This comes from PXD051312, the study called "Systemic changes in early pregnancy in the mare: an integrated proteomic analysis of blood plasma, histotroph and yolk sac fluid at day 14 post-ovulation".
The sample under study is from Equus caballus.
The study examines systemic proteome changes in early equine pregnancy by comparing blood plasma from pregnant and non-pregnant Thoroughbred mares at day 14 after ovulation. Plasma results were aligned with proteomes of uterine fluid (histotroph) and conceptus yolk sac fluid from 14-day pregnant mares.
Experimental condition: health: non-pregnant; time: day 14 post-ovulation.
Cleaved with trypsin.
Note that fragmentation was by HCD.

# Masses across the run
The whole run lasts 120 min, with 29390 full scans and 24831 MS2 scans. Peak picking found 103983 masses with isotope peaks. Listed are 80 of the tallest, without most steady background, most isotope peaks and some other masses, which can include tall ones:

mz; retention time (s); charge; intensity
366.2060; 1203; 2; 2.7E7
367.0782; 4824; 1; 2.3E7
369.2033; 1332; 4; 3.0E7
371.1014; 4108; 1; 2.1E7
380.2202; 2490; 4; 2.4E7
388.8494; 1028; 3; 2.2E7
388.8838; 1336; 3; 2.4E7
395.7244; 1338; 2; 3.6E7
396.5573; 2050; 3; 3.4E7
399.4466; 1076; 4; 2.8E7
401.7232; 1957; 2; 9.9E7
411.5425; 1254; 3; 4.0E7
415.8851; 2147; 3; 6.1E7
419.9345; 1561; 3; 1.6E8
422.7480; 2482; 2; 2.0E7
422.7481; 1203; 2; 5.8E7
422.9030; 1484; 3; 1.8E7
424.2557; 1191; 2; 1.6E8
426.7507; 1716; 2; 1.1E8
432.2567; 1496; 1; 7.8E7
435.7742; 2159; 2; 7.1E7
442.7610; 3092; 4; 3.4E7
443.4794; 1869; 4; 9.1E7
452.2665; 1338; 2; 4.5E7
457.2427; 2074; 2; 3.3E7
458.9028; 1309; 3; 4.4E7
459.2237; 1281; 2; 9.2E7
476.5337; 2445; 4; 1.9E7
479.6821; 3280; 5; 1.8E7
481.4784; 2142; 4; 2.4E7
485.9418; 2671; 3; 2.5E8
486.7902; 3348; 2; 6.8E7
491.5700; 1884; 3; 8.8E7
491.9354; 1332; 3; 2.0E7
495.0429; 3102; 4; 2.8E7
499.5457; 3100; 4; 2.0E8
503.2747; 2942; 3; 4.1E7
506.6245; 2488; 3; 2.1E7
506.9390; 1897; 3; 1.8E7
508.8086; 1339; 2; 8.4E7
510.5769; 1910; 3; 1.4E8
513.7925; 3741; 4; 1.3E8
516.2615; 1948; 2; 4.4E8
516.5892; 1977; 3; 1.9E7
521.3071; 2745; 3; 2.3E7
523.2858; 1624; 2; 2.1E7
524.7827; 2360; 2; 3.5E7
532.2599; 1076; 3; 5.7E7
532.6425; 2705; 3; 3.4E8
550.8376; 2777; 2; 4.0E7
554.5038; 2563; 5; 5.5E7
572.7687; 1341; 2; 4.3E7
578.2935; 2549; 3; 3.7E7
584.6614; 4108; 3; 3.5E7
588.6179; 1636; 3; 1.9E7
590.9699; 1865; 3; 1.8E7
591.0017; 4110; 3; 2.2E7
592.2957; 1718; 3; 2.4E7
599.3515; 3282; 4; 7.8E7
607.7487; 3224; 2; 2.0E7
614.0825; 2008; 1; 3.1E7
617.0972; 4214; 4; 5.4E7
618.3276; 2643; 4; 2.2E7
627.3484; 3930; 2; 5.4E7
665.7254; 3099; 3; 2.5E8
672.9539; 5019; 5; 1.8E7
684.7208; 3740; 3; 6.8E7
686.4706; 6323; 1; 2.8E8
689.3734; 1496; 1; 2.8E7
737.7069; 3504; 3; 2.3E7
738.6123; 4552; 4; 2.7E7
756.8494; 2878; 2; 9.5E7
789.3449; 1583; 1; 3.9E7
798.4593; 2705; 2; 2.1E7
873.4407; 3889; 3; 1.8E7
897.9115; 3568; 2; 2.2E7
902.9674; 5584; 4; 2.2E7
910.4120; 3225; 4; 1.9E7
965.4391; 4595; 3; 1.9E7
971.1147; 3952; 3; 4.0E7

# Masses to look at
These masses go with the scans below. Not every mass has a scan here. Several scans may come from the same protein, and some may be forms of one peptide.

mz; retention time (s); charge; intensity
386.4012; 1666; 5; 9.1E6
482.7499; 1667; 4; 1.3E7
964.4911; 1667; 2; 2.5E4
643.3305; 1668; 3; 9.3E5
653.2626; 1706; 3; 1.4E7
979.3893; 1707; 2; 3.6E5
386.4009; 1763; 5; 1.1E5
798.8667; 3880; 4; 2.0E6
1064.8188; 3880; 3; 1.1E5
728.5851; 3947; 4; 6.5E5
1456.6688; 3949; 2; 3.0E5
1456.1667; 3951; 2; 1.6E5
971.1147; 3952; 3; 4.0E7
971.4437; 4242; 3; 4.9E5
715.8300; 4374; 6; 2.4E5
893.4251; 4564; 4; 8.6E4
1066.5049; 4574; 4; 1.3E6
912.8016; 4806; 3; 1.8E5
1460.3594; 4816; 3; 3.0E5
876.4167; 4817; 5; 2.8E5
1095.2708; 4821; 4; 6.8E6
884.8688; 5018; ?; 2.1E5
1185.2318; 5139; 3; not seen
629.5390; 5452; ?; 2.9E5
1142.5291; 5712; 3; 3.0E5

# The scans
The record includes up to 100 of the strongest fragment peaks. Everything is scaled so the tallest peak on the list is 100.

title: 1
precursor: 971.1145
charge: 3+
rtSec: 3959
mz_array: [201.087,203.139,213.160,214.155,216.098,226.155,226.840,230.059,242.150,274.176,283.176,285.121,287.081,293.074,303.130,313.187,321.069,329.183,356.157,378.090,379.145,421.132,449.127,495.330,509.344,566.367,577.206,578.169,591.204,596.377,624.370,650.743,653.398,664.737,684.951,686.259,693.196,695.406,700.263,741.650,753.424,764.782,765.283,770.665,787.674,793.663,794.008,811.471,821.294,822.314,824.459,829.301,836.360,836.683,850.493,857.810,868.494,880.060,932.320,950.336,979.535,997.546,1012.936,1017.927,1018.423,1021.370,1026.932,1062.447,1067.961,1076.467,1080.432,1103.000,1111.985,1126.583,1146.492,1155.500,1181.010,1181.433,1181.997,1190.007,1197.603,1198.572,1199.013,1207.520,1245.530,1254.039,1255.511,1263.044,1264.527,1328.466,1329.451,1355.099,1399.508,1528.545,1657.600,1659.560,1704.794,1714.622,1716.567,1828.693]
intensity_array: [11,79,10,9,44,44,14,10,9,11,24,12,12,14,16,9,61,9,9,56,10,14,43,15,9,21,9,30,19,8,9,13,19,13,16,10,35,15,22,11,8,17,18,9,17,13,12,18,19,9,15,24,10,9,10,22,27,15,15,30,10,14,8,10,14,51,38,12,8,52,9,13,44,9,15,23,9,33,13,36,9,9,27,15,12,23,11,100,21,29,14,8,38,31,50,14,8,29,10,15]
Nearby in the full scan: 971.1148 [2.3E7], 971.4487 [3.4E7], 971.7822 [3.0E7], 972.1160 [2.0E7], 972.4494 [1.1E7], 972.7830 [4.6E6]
Sequences that fit:
- C[+57.0215]C[+57.0215]GAEDKEAC[+57.0215]FAEEGPKLVASSQLALA [very high, 99%]
Protein: a variant or close relative of Albumin (ALB, P35747)
Interpreted peaks:
m/z 201.087: AE internal
m/z 203.139: y2
m/z 213.160: LV internal
m/z 214.155: QL-CO internal
m/z 216.098: SQ internal
m/z 226.155: PK internal
m/z 242.150: QL internal
m/z 274.176: y3
m/z 283.176: GPK internal
m/z 285.121: SSQ-H2O internal
m/z 293.074: a2
m/z 303.130: SSQ internal
m/z 313.187: QLA internal
m/z 321.069: b2
m/z 329.183: KEA internal
m/z 378.090: b3
m/z 379.145: AC[+57.0215]F internal
m/z 421.132: a4
m/z 449.127: b4
m/z 509.344: PKLVA internal
m/z 578.169: b5
m/z 591.204: b10++
m/z 596.377: PKLVAS internal
m/z 664.737: b11++
m/z 693.196: b6
m/z 700.263: b12++
m/z 764.782: b13++
m/z 765.283: b13++ iso1
m/z 821.294: b7
m/z 829.301: b14++
m/z 857.810: b15++
m/z 932.320: b8-H2O
m/z 950.336: b8
m/z 1017.927: b18-H2O++
m/z 1018.423: b18-NH3++
m/z 1021.370: b9
m/z 1026.932: b18++
m/z 1067.961: b19-NH3++
m/z 1076.467: b19++
m/z 1111.985: b20++
m/z 1146.492: b21-H2O++
m/z 1155.500: b21++
m/z 1190.007: b22-H2O++
m/z 1199.013: b22++
m/z 1254.039: b23-H2O++
m/z 1263.044: b23++
m/z 1328.466: b11
m/z 1355.099: b25++
m/z 1399.508: b12
m/z 1528.545: b13
m/z 1657.600: b14
m/z 1714.622: b15

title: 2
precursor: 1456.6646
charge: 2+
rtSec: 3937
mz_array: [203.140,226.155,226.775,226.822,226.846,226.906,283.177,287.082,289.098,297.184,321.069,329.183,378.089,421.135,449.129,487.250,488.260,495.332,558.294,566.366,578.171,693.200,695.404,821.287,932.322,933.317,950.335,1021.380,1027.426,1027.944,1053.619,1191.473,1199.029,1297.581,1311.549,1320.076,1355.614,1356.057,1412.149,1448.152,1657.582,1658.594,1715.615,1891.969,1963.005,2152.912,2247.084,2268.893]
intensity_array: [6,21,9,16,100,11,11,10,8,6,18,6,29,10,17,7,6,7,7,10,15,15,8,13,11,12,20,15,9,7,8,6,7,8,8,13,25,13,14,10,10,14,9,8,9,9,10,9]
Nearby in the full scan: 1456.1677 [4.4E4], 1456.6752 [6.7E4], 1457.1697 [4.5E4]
Sequences that fit: unknown

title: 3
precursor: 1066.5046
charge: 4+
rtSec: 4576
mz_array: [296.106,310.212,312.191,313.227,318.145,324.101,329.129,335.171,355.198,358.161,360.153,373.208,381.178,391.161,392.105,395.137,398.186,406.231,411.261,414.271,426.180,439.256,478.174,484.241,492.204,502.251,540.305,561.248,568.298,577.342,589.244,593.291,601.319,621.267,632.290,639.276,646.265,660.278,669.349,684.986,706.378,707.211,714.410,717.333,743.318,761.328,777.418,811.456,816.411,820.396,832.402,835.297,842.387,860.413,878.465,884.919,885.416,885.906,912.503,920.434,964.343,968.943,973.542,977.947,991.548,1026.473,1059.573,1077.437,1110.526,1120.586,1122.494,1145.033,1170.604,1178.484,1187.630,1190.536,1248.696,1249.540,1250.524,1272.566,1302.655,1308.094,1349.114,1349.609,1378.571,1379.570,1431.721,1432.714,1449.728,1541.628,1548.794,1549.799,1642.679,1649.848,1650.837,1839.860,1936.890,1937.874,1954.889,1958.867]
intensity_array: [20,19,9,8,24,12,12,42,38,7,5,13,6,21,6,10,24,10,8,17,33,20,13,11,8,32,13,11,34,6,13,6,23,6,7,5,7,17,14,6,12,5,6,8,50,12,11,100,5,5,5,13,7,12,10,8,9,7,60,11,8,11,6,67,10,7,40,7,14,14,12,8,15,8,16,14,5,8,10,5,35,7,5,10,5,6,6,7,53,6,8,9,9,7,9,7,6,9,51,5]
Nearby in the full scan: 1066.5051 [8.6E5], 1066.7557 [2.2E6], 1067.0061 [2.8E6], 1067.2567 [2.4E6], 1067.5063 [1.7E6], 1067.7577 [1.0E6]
Sequences that fit:
- IAKTYEATLEKC[+57.0215]C[+57.0215]AEADPPAC[+57.0215]YATVFDQFTPLVEEPK [very high, 99%]
Protein: a variant or close relative of Albumin (ALB, P35747)
Interpreted peaks:
m/z 296.106: C[+57.0215]Y-CO internal
m/z 310.212: PLV internal
m/z 312.191: TPL internal
m/z 313.227: b3
m/z 324.101: C[+57.0215]Y internal
m/z 329.129: PAC[+57.0215] internal
m/z 355.198: y3-H2O
m/z 358.161: VEE internal
m/z 373.208: y3
m/z 381.178: ADPP internal
m/z 391.161: FDQ internal
m/z 392.105: C[+57.0215]C[+57.0215]A internal
m/z 395.137: AC[+57.0215]Y internal
m/z 406.231: y7++
m/z 411.261: TPLV internal
m/z 414.271: b4
m/z 426.180: PPAC[+57.0215] internal
m/z 439.256: PLVE internal
m/z 484.241: y4-H2O
m/z 502.251: y4
m/z 568.298: PLVEE internal
m/z 589.244: PPAC[+57.0215]Y internal
m/z 601.319: y5
m/z 660.278: PPAC[+57.0215]YA internal
m/z 706.378: b6
m/z 714.410: y6
m/z 777.418: b7
m/z 811.456: y7
m/z 820.396: b14++
m/z 878.465: b8
m/z 884.919: b15++
m/z 885.416: b15++ iso1
m/z 912.503: y8
m/z 920.434: b16++
m/z 968.943: b17-H2O++
m/z 973.542: b9-H2O
m/z 977.947: b17++
m/z 991.548: b9
m/z 1026.473: b18++
m/z 1059.573: y9
m/z 1110.526: b20++
m/z 1120.586: b10
m/z 1170.604: y10-NH3
m/z 1187.630: y10
m/z 1190.536: b21++
m/z 1302.655: y11
m/z 1349.114: b24-H2O++
m/z 1349.609: b24-H2O++ iso1
m/z 1431.721: y12-H2O
m/z 1432.714: y12-H2O iso1
m/z 1449.728: y12
m/z 1548.794: y13
m/z 1549.799: y13 iso1
m/z 1649.848: y14
m/z 1839.860: b16
m/z 1936.890: b17-H2O
m/z 1937.874: b17-NH3
m/z 1954.889: b17

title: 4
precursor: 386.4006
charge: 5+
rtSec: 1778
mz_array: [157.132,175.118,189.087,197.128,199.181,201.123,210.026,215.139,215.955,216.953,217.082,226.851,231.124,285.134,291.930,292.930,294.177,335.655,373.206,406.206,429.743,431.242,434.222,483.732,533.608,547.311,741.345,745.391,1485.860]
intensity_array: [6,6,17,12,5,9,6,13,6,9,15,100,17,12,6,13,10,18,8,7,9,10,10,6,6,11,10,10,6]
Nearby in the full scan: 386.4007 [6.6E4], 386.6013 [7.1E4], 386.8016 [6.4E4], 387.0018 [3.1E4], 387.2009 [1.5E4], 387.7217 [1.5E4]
Sequences that fit:
- SEIAHRFNDLGEKHFK [high, 90%]
Protein: Albumin (ALB, P35747)
Interpreted peaks:
m/z 189.087: a2
m/z 217.082: b2
m/z 294.177: y2
m/z 373.206: y6++
m/z 429.743: y7++
m/z 431.242: y3
m/z 533.608: y13+++
m/z 745.391: y6

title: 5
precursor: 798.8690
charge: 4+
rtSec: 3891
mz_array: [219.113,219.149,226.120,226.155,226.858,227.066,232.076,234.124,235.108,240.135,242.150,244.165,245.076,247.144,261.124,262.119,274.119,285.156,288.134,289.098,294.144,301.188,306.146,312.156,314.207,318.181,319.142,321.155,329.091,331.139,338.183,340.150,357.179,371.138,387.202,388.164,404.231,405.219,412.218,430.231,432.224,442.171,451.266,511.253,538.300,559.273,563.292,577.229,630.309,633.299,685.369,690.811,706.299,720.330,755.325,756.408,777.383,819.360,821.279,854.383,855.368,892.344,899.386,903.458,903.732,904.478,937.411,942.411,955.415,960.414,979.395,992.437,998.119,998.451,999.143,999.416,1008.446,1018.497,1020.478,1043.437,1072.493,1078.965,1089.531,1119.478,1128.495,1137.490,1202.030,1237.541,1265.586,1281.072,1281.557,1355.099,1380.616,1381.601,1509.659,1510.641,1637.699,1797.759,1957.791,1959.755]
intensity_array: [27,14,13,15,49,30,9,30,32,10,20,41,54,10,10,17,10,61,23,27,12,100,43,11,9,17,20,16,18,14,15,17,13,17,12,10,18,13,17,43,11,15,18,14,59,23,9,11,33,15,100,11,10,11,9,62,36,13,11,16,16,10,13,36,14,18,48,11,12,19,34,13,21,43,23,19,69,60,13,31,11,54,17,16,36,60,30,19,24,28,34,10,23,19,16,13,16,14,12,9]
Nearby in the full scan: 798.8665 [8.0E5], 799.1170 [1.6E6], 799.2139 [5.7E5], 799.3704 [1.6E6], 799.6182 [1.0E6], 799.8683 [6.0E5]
Sequences that fit:
- TVLGNFSAFVAKC[+57.0215]C[+57.0215]GAEDKEAC[+57.0215]FAEEGPK [very high, 99%]
Protein: a variant or close relative of Albumin (ALB, P35747)
Interpreted peaks:
m/z 226.155: y2-H2O
m/z 244.165: y2
m/z 285.156: LGN internal
m/z 288.134: FSA-H2O internal
m/z 289.098: C[+57.0215]GA internal
m/z 301.188: y3
m/z 306.146: FSA internal
m/z 314.207: b3
m/z 318.181: AFV internal
m/z 319.142: GNF internal
m/z 412.218: y4-H2O
m/z 430.231: y4
m/z 432.224: LGNF internal
m/z 559.273: y5
m/z 630.309: y6
m/z 633.299: y11++
m/z 690.811: y12++
m/z 755.325: y13++
m/z 777.383: y7
m/z 819.360: y15++
m/z 854.383: y23+++
m/z 899.386: y16++
m/z 937.411: y8
m/z 960.414: y26+++
m/z 979.395: y17++
m/z 998.119: y27+++
m/z 998.451: y27+++ iso1
m/z 1008.446: y9
m/z 1043.437: y18++
m/z 1078.965: y19++
m/z 1119.478: y10-H2O
m/z 1128.495: y20++
m/z 1137.490: y10
m/z 1202.030: y21++
m/z 1237.541: y22++
m/z 1265.586: y11
m/z 1281.072: y23++
m/z 1380.616: y12
m/z 1509.659: y13
m/z 1637.699: y15
m/z 1797.759: y16
m/z 1957.791: y17

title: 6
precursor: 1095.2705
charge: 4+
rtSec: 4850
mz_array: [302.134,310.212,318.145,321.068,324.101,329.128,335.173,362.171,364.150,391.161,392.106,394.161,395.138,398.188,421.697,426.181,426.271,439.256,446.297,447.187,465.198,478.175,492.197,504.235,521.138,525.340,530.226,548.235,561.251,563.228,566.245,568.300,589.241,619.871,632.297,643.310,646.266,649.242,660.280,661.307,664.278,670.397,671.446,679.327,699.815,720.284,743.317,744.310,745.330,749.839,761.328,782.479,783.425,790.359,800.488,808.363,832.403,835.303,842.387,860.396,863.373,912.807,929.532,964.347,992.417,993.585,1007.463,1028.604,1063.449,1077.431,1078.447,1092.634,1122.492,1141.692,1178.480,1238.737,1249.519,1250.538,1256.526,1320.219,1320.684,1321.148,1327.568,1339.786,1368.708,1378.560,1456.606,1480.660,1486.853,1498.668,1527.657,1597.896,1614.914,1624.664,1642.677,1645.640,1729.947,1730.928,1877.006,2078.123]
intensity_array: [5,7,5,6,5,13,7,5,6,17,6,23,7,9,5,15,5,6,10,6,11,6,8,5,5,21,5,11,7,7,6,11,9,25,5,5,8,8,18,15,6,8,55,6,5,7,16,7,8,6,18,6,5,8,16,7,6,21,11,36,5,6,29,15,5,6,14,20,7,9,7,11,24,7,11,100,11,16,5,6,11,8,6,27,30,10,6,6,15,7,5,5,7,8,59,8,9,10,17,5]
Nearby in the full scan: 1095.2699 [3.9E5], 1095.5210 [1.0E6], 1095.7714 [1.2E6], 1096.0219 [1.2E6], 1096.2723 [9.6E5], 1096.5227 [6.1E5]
Sequences that fit:
- TYEATLEKC[+57.0215]C[+57.0215]AEADPPAC[+57.0215]YATVFDQFTPLVEEPKSLVK [very high, 99%]
Protein: a variant or close relative of Albumin (ALB, P35747)
Interpreted peaks:
m/z 302.134: EAT internal
m/z 310.212: PLV internal
m/z 321.068: C[+57.0215]C[+57.0215] internal
m/z 324.101: C[+57.0215]Y internal
m/z 329.128: PAC[+57.0215] internal
m/z 362.171: VFD internal
m/z 364.150: YEA internal
m/z 391.161: FDQ internal
m/z 392.106: C[+57.0215]C[+57.0215]A internal
m/z 394.161: b3
m/z 395.138: AC[+57.0215]Y internal
m/z 426.181: PPAC[+57.0215] internal
m/z 426.271: PKSL internal
m/z 439.256: PLVE internal
m/z 446.297: y4
m/z 447.187: b4-H2O
m/z 465.198: b4
m/z 525.340: PKSLV internal
m/z 548.235: b5-H2O
m/z 563.228: PAC[+57.0215]YA internal
m/z 566.245: b5
m/z 568.300: PLVEE internal
m/z 589.241: PPAC[+57.0215]Y internal
m/z 619.871: y11++
m/z 660.280: PPAC[+57.0215]YA internal
m/z 664.278: PAC[+57.0215]YAT internal
m/z 670.397: y12++
m/z 671.446: y6
m/z 679.327: b6
m/z 782.479: y7-H2O
m/z 790.359: b7-H2O
m/z 800.488: y7
m/z 808.363: b7
m/z 912.807: y24+++
m/z 929.532: y8
m/z 1028.604: y9
m/z 1141.692: y10
m/z 1238.737: y11
m/z 1256.526: b10
m/z 1327.568: b11
m/z 1339.786: y12
m/z 1368.708: y24++
m/z 1456.606: b12
m/z 1486.853: y13
m/z 1527.657: b13
m/z 1597.896: y14-NH3
m/z 1614.914: y14
m/z 1624.664: b14-H2O
m/z 1642.677: b14
m/z 1729.947: y15
m/z 1877.006: y16

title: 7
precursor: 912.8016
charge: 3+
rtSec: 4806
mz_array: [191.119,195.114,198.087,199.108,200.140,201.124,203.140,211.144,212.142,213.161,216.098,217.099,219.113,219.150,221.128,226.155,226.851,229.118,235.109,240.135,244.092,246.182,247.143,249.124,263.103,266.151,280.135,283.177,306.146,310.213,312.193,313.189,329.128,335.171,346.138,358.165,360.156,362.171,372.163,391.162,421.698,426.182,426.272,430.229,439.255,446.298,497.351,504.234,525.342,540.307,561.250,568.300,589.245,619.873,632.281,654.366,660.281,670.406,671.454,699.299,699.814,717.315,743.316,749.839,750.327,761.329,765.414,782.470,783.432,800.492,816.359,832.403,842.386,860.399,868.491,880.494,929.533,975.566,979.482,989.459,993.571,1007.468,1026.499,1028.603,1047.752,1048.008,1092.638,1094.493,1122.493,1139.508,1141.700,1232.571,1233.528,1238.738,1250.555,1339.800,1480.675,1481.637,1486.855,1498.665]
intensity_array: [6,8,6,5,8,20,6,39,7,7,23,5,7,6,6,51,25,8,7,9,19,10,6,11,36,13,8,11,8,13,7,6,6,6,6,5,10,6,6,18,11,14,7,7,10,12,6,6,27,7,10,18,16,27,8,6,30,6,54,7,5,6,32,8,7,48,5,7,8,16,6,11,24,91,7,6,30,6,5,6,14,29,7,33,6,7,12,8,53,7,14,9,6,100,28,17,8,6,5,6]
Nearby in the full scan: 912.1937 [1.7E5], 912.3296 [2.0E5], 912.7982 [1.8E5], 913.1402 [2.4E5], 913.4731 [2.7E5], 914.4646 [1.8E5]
Against scan 6, the neutral mass is about 1641.67 Da lighter. The peaks in common include scan 6's y8, y9, y10, y11, y11++, y12, y12++ and y13.
Sequences that fit:
- PPAC[+57.0215]YATVFDQFTPLVEEPKSLVK [very high, 99%]
Protein: a variant or close relative of Albumin (ALB, P35747)
Interpreted peaks:
m/z 195.114: b2
m/z 199.108: TP internal
m/z 201.124: TV internal
m/z 211.144: PL internal
m/z 213.161: LV internal
m/z 216.098: DQ-CO internal
m/z 219.150: VF-CO internal
m/z 221.128: FT-CO internal
m/z 226.155: PK internal
m/z 229.118: VE internal
m/z 235.109: YA internal
m/z 244.092: DQ internal
m/z 246.182: y2
m/z 247.143: VF internal
m/z 249.124: FT internal
m/z 263.103: FD internal
m/z 266.151: b3
m/z 310.213: PLV internal
m/z 312.193: TPL internal
m/z 313.189: PKS internal
m/z 329.128: PAC[+57.0215] internal
m/z 358.165: VEE internal
m/z 362.171: VFD internal
m/z 391.162: FDQ internal
m/z 426.182: b4
m/z 426.272: PKSL internal
m/z 439.255: PLVE internal
m/z 446.298: y4
m/z 525.342: PKSLV internal
m/z 561.250: a5
m/z 568.300: PLVEE internal
m/z 589.245: b5
m/z 619.873: y11++
m/z 660.281: b6
m/z 670.406: y12++
m/z 671.454: y6
m/z 743.316: b7-H2O
m/z 761.329: b7
m/z 782.470: y7-H2O
m/z 800.492: y7
m/z 832.403: a8
m/z 842.386: b8-H2O
m/z 860.399: b8
m/z 929.533: y8
m/z 989.459: b9-H2O
m/z 1007.468: b9
m/z 1028.603: y9
m/z 1122.493: b10
m/z 1141.700: y10
m/z 1233.528: b11-NH3
m/z 1238.738: y11
m/z 1250.555: b11
m/z 1339.800: y12
m/z 1480.675: b13-H2O
m/z 1481.637: b13-NH3
m/z 1486.855: y13
m/z 1498.665: b13

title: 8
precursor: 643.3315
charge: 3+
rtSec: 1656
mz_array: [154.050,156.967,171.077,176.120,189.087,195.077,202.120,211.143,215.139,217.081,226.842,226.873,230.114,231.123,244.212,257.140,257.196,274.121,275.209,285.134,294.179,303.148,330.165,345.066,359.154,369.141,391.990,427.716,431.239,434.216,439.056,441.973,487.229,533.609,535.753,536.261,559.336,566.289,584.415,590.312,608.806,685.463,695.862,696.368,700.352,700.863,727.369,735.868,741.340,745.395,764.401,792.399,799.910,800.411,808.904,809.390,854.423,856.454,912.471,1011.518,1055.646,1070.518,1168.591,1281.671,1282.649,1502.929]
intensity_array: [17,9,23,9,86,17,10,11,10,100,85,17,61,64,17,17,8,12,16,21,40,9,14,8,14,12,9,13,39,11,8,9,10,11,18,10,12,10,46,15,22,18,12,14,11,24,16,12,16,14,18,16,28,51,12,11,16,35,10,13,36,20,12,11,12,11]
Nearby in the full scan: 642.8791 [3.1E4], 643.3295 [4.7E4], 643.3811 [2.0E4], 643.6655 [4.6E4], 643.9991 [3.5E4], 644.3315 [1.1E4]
Same neutral mass as scan 4, at another charge, but 2 min earlier. The peaks in common include that scan's b2, y2, y3, y6 and y13+++.
Sequences that fit:
- SEIAHRFNDLGEKHFK [very high, 99%]
Protein: Albumin (ALB, P35747)
Interpreted peaks:
m/z 189.087: a2
m/z 217.081: b2
m/z 294.179: y2
m/z 330.165: b3
m/z 431.239: y3
m/z 533.609: y13+++
m/z 535.753: b9++
m/z 559.336: y4
m/z 608.806: y10-H2O++
m/z 695.862: y11++
m/z 696.368: y11++ iso1
m/z 745.395: y6
m/z 764.401: y12++
m/z 799.910: y13++
m/z 800.411: y13++ iso1
m/z 808.904: b14-H2O++
m/z 809.390: b14-NH3++
m/z 856.454: y14++
m/z 912.471: y15-NH3++

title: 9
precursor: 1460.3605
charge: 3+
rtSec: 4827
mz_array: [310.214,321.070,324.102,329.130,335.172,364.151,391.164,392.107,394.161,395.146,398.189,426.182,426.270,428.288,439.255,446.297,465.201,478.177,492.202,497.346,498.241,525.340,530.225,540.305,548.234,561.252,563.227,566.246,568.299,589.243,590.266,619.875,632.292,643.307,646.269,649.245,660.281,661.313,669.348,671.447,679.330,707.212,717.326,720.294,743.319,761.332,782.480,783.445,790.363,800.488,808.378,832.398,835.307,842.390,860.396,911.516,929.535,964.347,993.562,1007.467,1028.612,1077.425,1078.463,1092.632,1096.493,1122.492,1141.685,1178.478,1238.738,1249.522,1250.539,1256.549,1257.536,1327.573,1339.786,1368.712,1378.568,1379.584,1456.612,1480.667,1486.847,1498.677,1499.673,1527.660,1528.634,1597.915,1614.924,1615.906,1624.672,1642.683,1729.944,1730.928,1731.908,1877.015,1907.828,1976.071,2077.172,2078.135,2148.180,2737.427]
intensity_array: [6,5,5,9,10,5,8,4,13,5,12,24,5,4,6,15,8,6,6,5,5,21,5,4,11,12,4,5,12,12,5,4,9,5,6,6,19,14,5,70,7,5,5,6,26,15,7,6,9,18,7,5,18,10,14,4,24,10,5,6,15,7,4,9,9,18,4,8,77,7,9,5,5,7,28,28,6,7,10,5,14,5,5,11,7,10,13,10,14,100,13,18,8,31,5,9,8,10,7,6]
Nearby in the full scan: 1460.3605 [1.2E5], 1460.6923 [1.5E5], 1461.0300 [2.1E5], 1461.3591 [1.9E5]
Sequences that fit:
- TYEATLEKC[+57.0215]C[+57.0215]AEADPPAC[+57.0215]YATVFDQFTPLVEEPKSLVK via the M+1 peak [very high, 99%]
Protein: a variant or close relative of Albumin (ALB, P35747)
Interpreted peaks:
m/z 310.214: PLV internal
m/z 321.070: C[+57.0215]C[+57.0215] internal
m/z 324.102: C[+57.0215]Y internal
m/z 329.130: PAC[+57.0215] internal
m/z 364.151: YEA internal
m/z 391.164: FDQ internal
m/z 392.107: C[+57.0215]C[+57.0215]A internal
m/z 394.161: b3
m/z 426.182: PPAC[+57.0215] internal
m/z 426.270: PKSL internal
m/z 428.288: y4-H2O
m/z 439.255: PLVE internal
m/z 446.297: y4
m/z 465.201: b4
m/z 525.340: PKSLV internal
m/z 548.234: b5-H2O
m/z 563.227: PAC[+57.0215]YA internal
m/z 566.246: b5
m/z 568.299: PLVEE internal
m/z 589.243: PPAC[+57.0215]Y internal
m/z 619.875: y11++
m/z 660.281: PPAC[+57.0215]YA internal
m/z 661.313: b6-H2O
m/z 671.447: y6
m/z 679.330: b6
m/z 720.294: b12-NH3++
m/z 782.480: y7-H2O
m/z 790.363: b7-H2O
m/z 800.488: y7
m/z 808.378: b7
m/z 911.516: y8-H2O
m/z 929.535: y8
m/z 1028.612: y9
m/z 1096.493: b9
m/z 1141.685: y10
m/z 1238.738: y11
m/z 1256.549: b10
m/z 1327.573: b11
m/z 1339.786: y12
m/z 1368.712: y24++
m/z 1456.612: b12
m/z 1486.847: y13
m/z 1527.660: b13
m/z 1597.915: y14-NH3
m/z 1614.924: y14
m/z 1624.672: b14-H2O
m/z 1642.683: b14
m/z 1729.944: y15
m/z 1877.015: y16
m/z 1907.828: b17
m/z 1976.071: y17
m/z 2148.180: y19

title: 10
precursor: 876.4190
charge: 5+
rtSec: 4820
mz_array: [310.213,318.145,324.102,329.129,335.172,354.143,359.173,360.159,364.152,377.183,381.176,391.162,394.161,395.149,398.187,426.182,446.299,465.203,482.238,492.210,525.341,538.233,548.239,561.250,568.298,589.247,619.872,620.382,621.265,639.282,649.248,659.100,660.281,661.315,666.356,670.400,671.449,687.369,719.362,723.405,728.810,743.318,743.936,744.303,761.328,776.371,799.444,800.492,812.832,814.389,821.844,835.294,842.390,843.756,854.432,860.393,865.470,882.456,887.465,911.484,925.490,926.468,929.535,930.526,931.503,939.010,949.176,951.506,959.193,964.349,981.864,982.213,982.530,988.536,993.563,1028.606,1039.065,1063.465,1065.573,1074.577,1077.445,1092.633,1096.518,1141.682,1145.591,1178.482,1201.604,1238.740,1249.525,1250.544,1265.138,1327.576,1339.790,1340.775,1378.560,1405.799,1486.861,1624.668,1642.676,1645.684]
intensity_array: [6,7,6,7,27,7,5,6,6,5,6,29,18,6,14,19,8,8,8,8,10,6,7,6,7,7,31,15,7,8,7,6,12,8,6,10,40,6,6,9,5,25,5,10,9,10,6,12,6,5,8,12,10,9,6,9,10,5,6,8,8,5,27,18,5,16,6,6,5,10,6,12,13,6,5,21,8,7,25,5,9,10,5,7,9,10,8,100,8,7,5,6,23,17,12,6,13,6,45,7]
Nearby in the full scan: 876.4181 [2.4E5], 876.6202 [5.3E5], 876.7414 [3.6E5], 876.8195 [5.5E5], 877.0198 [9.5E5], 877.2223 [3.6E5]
Same neutral mass as scan 6, at another charge. The peaks in common include scan 6's y8, y9, y10, y11, y11++, y12, y12++ and y13.
Sequences that fit:
- TYEATLEKC[+57.0215]C[+57.0215]AEADPPAC[+57.0215]YATVFDQFTPLVEEPKSLVK [very high, 99%]
Protein: a variant or close relative of Albumin (ALB, P35747)
Interpreted peaks:
m/z 310.213: PLV internal
m/z 324.102: C[+57.0215]Y internal
m/z 329.129: PAC[+57.0215] internal
m/z 359.173: QFT-H2O internal
m/z 364.152: YEA internal
m/z 377.183: QFT internal
m/z 381.176: ADPP internal
m/z 391.162: FDQ internal
m/z 394.161: b3
m/z 426.182: PPAC[+57.0215] internal
m/z 446.299: y4
m/z 465.203: b4
m/z 492.210: DQFT internal
m/z 525.341: PKSLV internal
m/z 538.233: FDQF internal
m/z 548.239: b5-H2O
m/z 568.298: PLVEE internal
m/z 589.247: PPAC[+57.0215]Y internal
m/z 619.872: y11++
m/z 660.281: PPAC[+57.0215]YA internal
m/z 661.315: b6-H2O
m/z 670.400: y12++
m/z 671.449: y6
m/z 728.810: b12++
m/z 743.936: y13++
m/z 799.444: y14-NH3++
m/z 800.492: y7
m/z 812.832: b14-H2O++
m/z 821.844: b14++
m/z 865.470: y15++
m/z 929.535: y8
m/z 939.010: y16++
m/z 988.536: y17++
m/z 1028.606: y9
m/z 1039.065: y18++
m/z 1065.573: y19-H2O++
m/z 1074.577: y19++
m/z 1096.518: b9
m/z 1141.682: y10
m/z 1238.740: y11
m/z 1327.576: b11
m/z 1339.790: y12
m/z 1486.861: y13
m/z 1624.668: b14-H2O
m/z 1642.676: b14

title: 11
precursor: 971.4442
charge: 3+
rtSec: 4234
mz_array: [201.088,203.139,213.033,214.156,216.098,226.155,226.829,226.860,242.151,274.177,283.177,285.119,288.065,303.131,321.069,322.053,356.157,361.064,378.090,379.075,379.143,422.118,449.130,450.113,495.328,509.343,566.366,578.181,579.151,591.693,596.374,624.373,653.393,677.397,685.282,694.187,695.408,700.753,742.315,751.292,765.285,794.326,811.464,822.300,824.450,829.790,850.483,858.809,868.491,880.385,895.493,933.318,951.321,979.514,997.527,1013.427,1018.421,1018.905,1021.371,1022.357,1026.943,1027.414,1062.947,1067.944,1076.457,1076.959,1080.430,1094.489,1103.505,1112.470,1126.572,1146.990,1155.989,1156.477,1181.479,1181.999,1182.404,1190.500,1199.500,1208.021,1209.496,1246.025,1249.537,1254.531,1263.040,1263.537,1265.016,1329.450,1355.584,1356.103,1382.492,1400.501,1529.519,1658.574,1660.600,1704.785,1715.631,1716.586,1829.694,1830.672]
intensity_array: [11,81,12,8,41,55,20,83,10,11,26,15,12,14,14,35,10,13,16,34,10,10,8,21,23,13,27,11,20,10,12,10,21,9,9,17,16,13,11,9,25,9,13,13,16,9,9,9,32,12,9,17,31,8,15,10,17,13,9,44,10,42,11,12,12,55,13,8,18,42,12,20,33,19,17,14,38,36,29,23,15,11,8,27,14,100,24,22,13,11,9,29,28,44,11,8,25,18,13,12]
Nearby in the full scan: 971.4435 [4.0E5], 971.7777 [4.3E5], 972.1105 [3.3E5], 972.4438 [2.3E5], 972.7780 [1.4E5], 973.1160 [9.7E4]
Sequences that fit: unknown

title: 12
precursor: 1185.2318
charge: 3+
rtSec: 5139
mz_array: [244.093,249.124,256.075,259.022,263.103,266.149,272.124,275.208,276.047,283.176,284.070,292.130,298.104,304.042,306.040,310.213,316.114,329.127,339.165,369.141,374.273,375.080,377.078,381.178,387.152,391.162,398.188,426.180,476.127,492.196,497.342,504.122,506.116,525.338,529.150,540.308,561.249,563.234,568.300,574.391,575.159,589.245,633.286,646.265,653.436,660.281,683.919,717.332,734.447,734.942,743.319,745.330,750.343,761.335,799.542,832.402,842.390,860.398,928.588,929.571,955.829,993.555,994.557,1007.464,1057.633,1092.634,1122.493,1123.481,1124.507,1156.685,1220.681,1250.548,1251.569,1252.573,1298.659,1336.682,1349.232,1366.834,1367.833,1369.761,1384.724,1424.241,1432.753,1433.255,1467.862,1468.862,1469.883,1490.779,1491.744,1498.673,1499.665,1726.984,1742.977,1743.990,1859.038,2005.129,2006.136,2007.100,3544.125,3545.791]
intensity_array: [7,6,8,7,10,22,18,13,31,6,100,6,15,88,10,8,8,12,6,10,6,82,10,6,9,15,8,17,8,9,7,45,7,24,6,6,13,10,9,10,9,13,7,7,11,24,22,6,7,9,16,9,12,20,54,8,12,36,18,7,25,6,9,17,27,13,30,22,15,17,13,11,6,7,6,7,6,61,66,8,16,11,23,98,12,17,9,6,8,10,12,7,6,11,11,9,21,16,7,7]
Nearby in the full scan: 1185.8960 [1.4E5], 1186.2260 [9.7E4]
Sequences that fit:
- C[+39.9949]C[+57.0215]AEADPPAC[+57.0215]YATVFDQFTPLVEEPKSLVKK [high, 90%]
Protein: a variant or close relative of Albumin (ALB, P35747)
Interpreted peaks:
m/z 266.149: PPA internal
m/z 272.124: AEA internal
m/z 275.208: y2
m/z 276.047: a2
m/z 298.104: EAD-H2O internal
m/z 304.042: b2
m/z 310.213: PLV internal
m/z 316.114: EAD internal
m/z 329.127: PAC[+57.0215] internal
m/z 374.273: y3
m/z 375.080: b3
m/z 381.178: ADPP internal
m/z 387.152: AEAD internal
m/z 391.162: FDQ internal
m/z 426.180: PPAC[+57.0215] internal
m/z 476.127: a4
m/z 504.122: b4
m/z 525.338: PKSLV internal
m/z 568.300: PLVEE internal
m/z 574.391: y5
m/z 575.159: b5
m/z 589.245: PPAC[+57.0215]Y internal
m/z 653.436: PKSLVK internal
m/z 660.281: PPAC[+57.0215]YA internal
m/z 683.919: y12++
m/z 734.447: y13++
m/z 734.942: y13++ iso1
m/z 799.542: y7
m/z 928.588: y8
m/z 994.557: y17-NH3++
m/z 1057.633: y9
m/z 1156.685: y10
m/z 1366.834: y12
m/z 1367.833: y12 iso1
m/z 1424.241: y25-NH3++
m/z 1432.753: y25++
m/z 1467.862: y13
m/z 1468.862: y13 iso1
m/z 2005.129: y17
m/z 2006.136: y17 iso1

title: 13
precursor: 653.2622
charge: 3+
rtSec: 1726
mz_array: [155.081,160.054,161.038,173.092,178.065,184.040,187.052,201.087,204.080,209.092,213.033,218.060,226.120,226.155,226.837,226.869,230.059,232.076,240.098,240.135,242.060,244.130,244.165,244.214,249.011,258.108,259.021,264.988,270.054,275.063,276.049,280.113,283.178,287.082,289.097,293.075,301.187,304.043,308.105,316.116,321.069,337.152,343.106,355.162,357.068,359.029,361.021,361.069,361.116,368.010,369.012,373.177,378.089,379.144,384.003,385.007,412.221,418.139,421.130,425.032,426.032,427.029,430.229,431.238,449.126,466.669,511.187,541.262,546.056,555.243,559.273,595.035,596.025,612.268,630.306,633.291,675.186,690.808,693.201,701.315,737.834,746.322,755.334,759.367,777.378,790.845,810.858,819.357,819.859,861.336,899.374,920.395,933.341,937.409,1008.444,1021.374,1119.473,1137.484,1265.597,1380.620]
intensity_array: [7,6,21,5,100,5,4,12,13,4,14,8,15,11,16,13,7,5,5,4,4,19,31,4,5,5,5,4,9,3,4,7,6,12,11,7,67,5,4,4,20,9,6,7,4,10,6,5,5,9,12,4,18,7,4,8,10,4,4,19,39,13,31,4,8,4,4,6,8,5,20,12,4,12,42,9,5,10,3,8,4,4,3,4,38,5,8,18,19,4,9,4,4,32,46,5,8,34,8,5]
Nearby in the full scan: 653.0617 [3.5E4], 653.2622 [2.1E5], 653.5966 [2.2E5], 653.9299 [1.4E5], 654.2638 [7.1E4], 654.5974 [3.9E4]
Compared with scan 1, this peptide measures about 953.56 Da lighter. Recurring here: scan 1's b2, b3, b4, b6 and b9.
Sequences that fit:
- C[+57.0215]C[+57.0215]GAEDKEAC[+57.0215]FAEEGPK [very high, 99%]
Protein: a variant or close relative of Albumin (ALB, P35747)
Interpreted peaks:
m/z 155.081: GP internal
m/z 173.092: AE-CO internal
m/z 201.087: AE internal
m/z 204.080: AC[+57.0215]-CO internal
m/z 218.060: C[+57.0215]G internal
m/z 226.155: y2-H2O
m/z 232.076: AC[+57.0215] internal
m/z 240.098: GAE-H2O internal
m/z 244.130: DK internal
m/z 244.165: y2
m/z 258.108: GAE internal
m/z 280.113: C[+57.0215]F-CO internal
m/z 283.178: y3-H2O
m/z 289.097: C[+57.0215]GA internal
m/z 293.075: a2
m/z 301.187: y3
m/z 308.105: C[+57.0215]F internal
m/z 316.116: AED internal
m/z 321.069: b2
m/z 343.106: EAC[+57.0215]-H2O internal
m/z 361.116: EAC[+57.0215] internal
m/z 378.089: b3
m/z 379.144: AC[+57.0215]F internal
m/z 412.221: y4-H2O
m/z 418.139: C[+57.0215]GAE internal
m/z 421.130: a4
m/z 430.229: y4
m/z 449.126: b4
m/z 466.669: b8-H2O++
m/z 511.187: b9++
m/z 541.262: y5-H2O
m/z 559.273: y5
m/z 630.306: y6
m/z 633.291: y11++
m/z 675.186: b6-H2O
m/z 690.808: y12++
m/z 693.201: b6
m/z 746.322: y13-H2O++
m/z 755.334: y13++
m/z 759.367: y7-H2O
m/z 777.378: y7
m/z 790.845: y14++
m/z 810.858: y15-NH3++
m/z 819.357: y15++
m/z 819.859: y15++ iso1
m/z 899.374: y16++
m/z 920.395: y8-NH3
m/z 937.409: y8
m/z 1008.444: y9
m/z 1021.374: b9
m/z 1119.473: y10-H2O
m/z 1137.484: y10
m/z 1265.597: y11
m/z 1380.620: y12

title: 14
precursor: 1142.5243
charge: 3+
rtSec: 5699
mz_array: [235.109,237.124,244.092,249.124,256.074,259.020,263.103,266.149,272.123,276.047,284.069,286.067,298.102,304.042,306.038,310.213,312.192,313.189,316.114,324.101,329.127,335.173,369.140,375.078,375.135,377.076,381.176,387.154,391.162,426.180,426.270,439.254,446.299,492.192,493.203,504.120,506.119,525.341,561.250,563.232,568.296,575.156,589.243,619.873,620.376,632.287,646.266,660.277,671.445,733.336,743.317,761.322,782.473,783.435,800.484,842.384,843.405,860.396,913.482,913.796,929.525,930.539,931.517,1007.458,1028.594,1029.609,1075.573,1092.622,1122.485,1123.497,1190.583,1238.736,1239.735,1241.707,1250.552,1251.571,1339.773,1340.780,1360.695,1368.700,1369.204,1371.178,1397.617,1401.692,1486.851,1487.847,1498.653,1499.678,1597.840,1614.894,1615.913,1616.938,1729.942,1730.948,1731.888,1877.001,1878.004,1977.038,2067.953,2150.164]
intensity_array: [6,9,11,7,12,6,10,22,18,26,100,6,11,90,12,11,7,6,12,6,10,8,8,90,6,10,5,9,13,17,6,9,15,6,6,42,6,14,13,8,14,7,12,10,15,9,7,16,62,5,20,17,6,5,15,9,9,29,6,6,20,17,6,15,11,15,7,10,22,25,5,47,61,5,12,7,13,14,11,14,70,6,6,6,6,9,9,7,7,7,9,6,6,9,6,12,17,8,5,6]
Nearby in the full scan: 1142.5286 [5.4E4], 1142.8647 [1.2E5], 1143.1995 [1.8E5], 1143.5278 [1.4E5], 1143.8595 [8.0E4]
Against scan 12, this peptide measures about 128.12 Da lighter. The peaks in common include scan 12's b2, b3, b4 and b5. Moved by the same mass, divided by the ion's charge: scan 12's y8 to 800.484 (y7 here), y9 to 929.525 (y8 here), y12 to 1238.736 (y11 here), y12++ to 619.873 (y11++ here), y17 to 1877.001 (y16 here).
Sequences that fit:
- C[+39.9949]C[+57.0215]AEADPPAC[+57.0215]YATVFDQFTPLVEEPKSLVK [high, 90%]
Protein: a variant or close relative of Albumin (ALB, P35747)
Interpreted peaks:
m/z 266.149: PPA internal
m/z 272.123: AEA internal
m/z 276.047: a2
m/z 298.102: EAD-H2O internal
m/z 304.042: b2
m/z 310.213: PLV internal
m/z 312.192: TPL internal
m/z 313.189: PKS internal
m/z 316.114: EAD internal
m/z 329.127: PAC[+57.0215] internal
m/z 375.078: b3
m/z 381.176: ADPP internal
m/z 391.162: FDQ internal
m/z 426.180: PPAC[+57.0215] internal
m/z 426.270: PKSL internal
m/z 439.254: PLVE internal
m/z 446.299: y4
m/z 492.192: PAC[+57.0215]Y internal
m/z 504.120: b4
m/z 525.341: PKSLV internal
m/z 568.296: PLVEE internal
m/z 575.156: b5
m/z 589.243: PPAC[+57.0215]Y internal
m/z 619.873: y11++
m/z 620.376: y11++ iso1
m/z 660.277: PPAC[+57.0215]YA internal
m/z 671.445: y6
m/z 782.473: y7-H2O
m/z 800.484: y7
m/z 929.525: y8
m/z 1028.594: y9
m/z 1238.736: y11
m/z 1239.735: y11 iso1
m/z 1339.773: y12
m/z 1340.780: y12 iso1
m/z 1368.700: y24++
m/z 1486.851: y13
m/z 1487.847: y13 iso1
m/z 1614.894: y14
m/z 1729.942: y15
m/z 1730.948: y15 iso1
m/z 1877.001: y16
m/z 1878.004: y16 iso1

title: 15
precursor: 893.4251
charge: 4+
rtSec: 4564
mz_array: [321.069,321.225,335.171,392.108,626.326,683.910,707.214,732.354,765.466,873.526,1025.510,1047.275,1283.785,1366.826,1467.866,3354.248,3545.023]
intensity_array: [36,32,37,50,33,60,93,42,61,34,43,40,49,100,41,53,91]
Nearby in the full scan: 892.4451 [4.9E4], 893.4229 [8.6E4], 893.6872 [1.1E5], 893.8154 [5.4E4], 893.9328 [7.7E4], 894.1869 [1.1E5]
Relative to scan 12, the neutral mass is about 17.00 Da heavier. The peaks in common include that scan's y12, y12++ and y13.
Sequences that fit:
- C[+57.0215]C[+57.0215]AEADPPAC[+57.0215]YATVFDQFTPLVEEPKSLVKK [low, 60%]
Protein: a variant or close relative of Albumin (ALB, P35747), if the peptide is right
Interpreted peaks:
m/z 321.069: b2
m/z 392.108: b3
m/z 683.910: y12++
m/z 707.214: b6
m/z 1366.826: y12
m/z 1467.866: y13

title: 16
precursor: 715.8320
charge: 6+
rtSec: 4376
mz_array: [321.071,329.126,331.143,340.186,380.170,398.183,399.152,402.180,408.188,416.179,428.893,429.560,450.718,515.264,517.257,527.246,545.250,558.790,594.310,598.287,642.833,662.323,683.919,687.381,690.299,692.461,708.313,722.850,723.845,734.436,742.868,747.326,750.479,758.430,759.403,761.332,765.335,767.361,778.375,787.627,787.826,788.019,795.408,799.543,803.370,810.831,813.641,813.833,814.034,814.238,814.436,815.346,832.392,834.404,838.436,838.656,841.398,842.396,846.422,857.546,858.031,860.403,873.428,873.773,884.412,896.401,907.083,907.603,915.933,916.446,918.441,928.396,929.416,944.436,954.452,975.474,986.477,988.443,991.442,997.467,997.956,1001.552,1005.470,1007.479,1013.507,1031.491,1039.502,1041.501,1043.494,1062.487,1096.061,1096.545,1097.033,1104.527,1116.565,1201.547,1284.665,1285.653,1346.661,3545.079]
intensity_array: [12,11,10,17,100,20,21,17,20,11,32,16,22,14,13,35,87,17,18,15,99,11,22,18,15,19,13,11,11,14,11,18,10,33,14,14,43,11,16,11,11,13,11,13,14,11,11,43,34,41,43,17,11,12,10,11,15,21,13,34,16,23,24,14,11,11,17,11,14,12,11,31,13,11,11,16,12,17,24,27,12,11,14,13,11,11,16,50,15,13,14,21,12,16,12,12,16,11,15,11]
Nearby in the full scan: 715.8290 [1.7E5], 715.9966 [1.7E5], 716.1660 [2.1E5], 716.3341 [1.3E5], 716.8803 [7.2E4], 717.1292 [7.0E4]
Sequences that fit:
- HPYFYGPELLFHAEEYKADFTEC[+57.0215]C[+57.0215]PADDKAGC[+57.0215]LIPK via the M+1 peak [high, 90%]
Protein: a variant or close relative of Albumin (ALB, P35747)
Interpreted peaks:
m/z 329.126: C[+57.0215]PA internal
m/z 331.143: GC[+57.0215]L internal
m/z 340.186: PEL internal
m/z 380.170: b3-H2O
m/z 398.183: b3
m/z 399.152: PADD internal
m/z 402.180: AGC[+57.0215]L internal
m/z 428.893: y12+++
m/z 517.257: a4
m/z 527.246: b4-H2O
m/z 545.250: b4
m/z 558.790: y10++
m/z 594.310: y11++
m/z 598.287: PADDKA internal
m/z 642.833: y12++
m/z 687.381: y6
m/z 690.299: b5-H2O
m/z 708.313: b5
m/z 722.850: y13++
m/z 747.326: b6-H2O
m/z 758.430: y7
m/z 765.335: b6
m/z 842.396: b14-H2O++
m/z 915.933: b15++
m/z 988.443: b16-H2O++
m/z 991.442: b8
m/z 997.467: b16++
m/z 1001.552: y9
m/z 1062.487: y27+++
m/z 1097.033: b18++
m/z 1104.527: b9
m/z 1116.565: y10
m/z 1201.547: b30+++
m/z 1284.665: y12
m/z 1346.661: b11-H2O

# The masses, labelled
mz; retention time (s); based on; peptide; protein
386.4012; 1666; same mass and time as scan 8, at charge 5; SEIAHRFNDLGEKHFK; ALB
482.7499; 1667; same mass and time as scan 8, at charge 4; SEIAHRFNDLGEKHFK; ALB
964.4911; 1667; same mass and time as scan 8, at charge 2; SEIAHRFNDLGEKHFK; ALB
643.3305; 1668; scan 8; SEIAHRFNDLGEKHFK; ALB
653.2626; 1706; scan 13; C[+57.0215]C[+57.0215]GAEDKEAC[+57.0215]FAEEGPK; a variant or close relative of ALB
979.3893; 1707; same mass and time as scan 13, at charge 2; C[+57.0215]C[+57.0215]GAEDKEAC[+57.0215]FAEEGPK; a variant or close relative of ALB
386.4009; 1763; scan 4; SEIAHRFNDLGEKHFK; ALB
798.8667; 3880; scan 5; TVLGNFSAFVAKC[+57.0215]C[+57.0215]GAEDKEAC[+57.0215]FAEEGPK; a variant or close relative of ALB
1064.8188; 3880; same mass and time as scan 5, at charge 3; TVLGNFSAFVAKC[+57.0215]C[+57.0215]GAEDKEAC[+57.0215]FAEEGPK; a variant or close relative of ALB
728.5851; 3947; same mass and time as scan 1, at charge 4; C[+57.0215]C[+57.0215]GAEDKEAC[+57.0215]FAEEGPKLVASSQLALA; a variant or close relative of ALB
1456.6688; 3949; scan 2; no label; -
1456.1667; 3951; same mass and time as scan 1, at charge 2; C[+57.0215]C[+57.0215]GAEDKEAC[+57.0215]FAEEGPKLVASSQLALA; a variant or close relative of ALB
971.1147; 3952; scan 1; C[+57.0215]C[+57.0215]GAEDKEAC[+57.0215]FAEEGPKLVASSQLALA; a variant or close relative of ALB
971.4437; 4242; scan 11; no label; -
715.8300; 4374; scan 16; HPYFYGPELLFHAEEYKADFTEC[+57.0215]C[+57.0215]PADDKAGC[+57.0215]LIPK via the M+1 peak; a variant or close relative of ALB
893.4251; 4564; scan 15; C[+57.0215]C[+57.0215]AEADPPAC[+57.0215]YATVFDQFTPLVEEPKSLVKK (uncertain); a variant or close relative of ALB, if the peptide is right
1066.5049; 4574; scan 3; IAKTYEATLEKC[+57.0215]C[+57.0215]AEADPPAC[+57.0215]YATVFDQFTPLVEEPK; a variant or close relative of ALB
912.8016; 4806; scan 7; PPAC[+57.0215]YATVFDQFTPLVEEPKSLVK; a variant or close relative of ALB
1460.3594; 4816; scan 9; TYEATLEKC[+57.0215]C[+57.0215]AEADPPAC[+57.0215]YATVFDQFTPLVEEPKSLVK via the M+1 peak; a variant or close relative of ALB
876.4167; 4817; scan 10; TYEATLEKC[+57.0215]C[+57.0215]AEADPPAC[+57.0215]YATVFDQFTPLVEEPKSLVK; a variant or close relative of ALB
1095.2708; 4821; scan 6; TYEATLEKC[+57.0215]C[+57.0215]AEADPPAC[+57.0215]YATVFDQFTPLVEEPKSLVK; a variant or close relative of ALB
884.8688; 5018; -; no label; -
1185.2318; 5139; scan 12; C[+39.9949]C[+57.0215]AEADPPAC[+57.0215]YATVFDQFTPLVEEPKSLVKK; a variant or close relative of ALB
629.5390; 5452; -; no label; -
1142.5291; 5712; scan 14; C[+39.9949]C[+57.0215]AEADPPAC[+57.0215]YATVFDQFTPLVEEPKSLVK; a variant or close relative of ALB

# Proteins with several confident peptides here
- Scans 1, 3, 4, 5, 6, 7, 8, 9, 10, 12, 13, 14 and 16: 10 peptides of Albumin (ALB, P35747) or of its close relatives. Scan 15 may belong here too.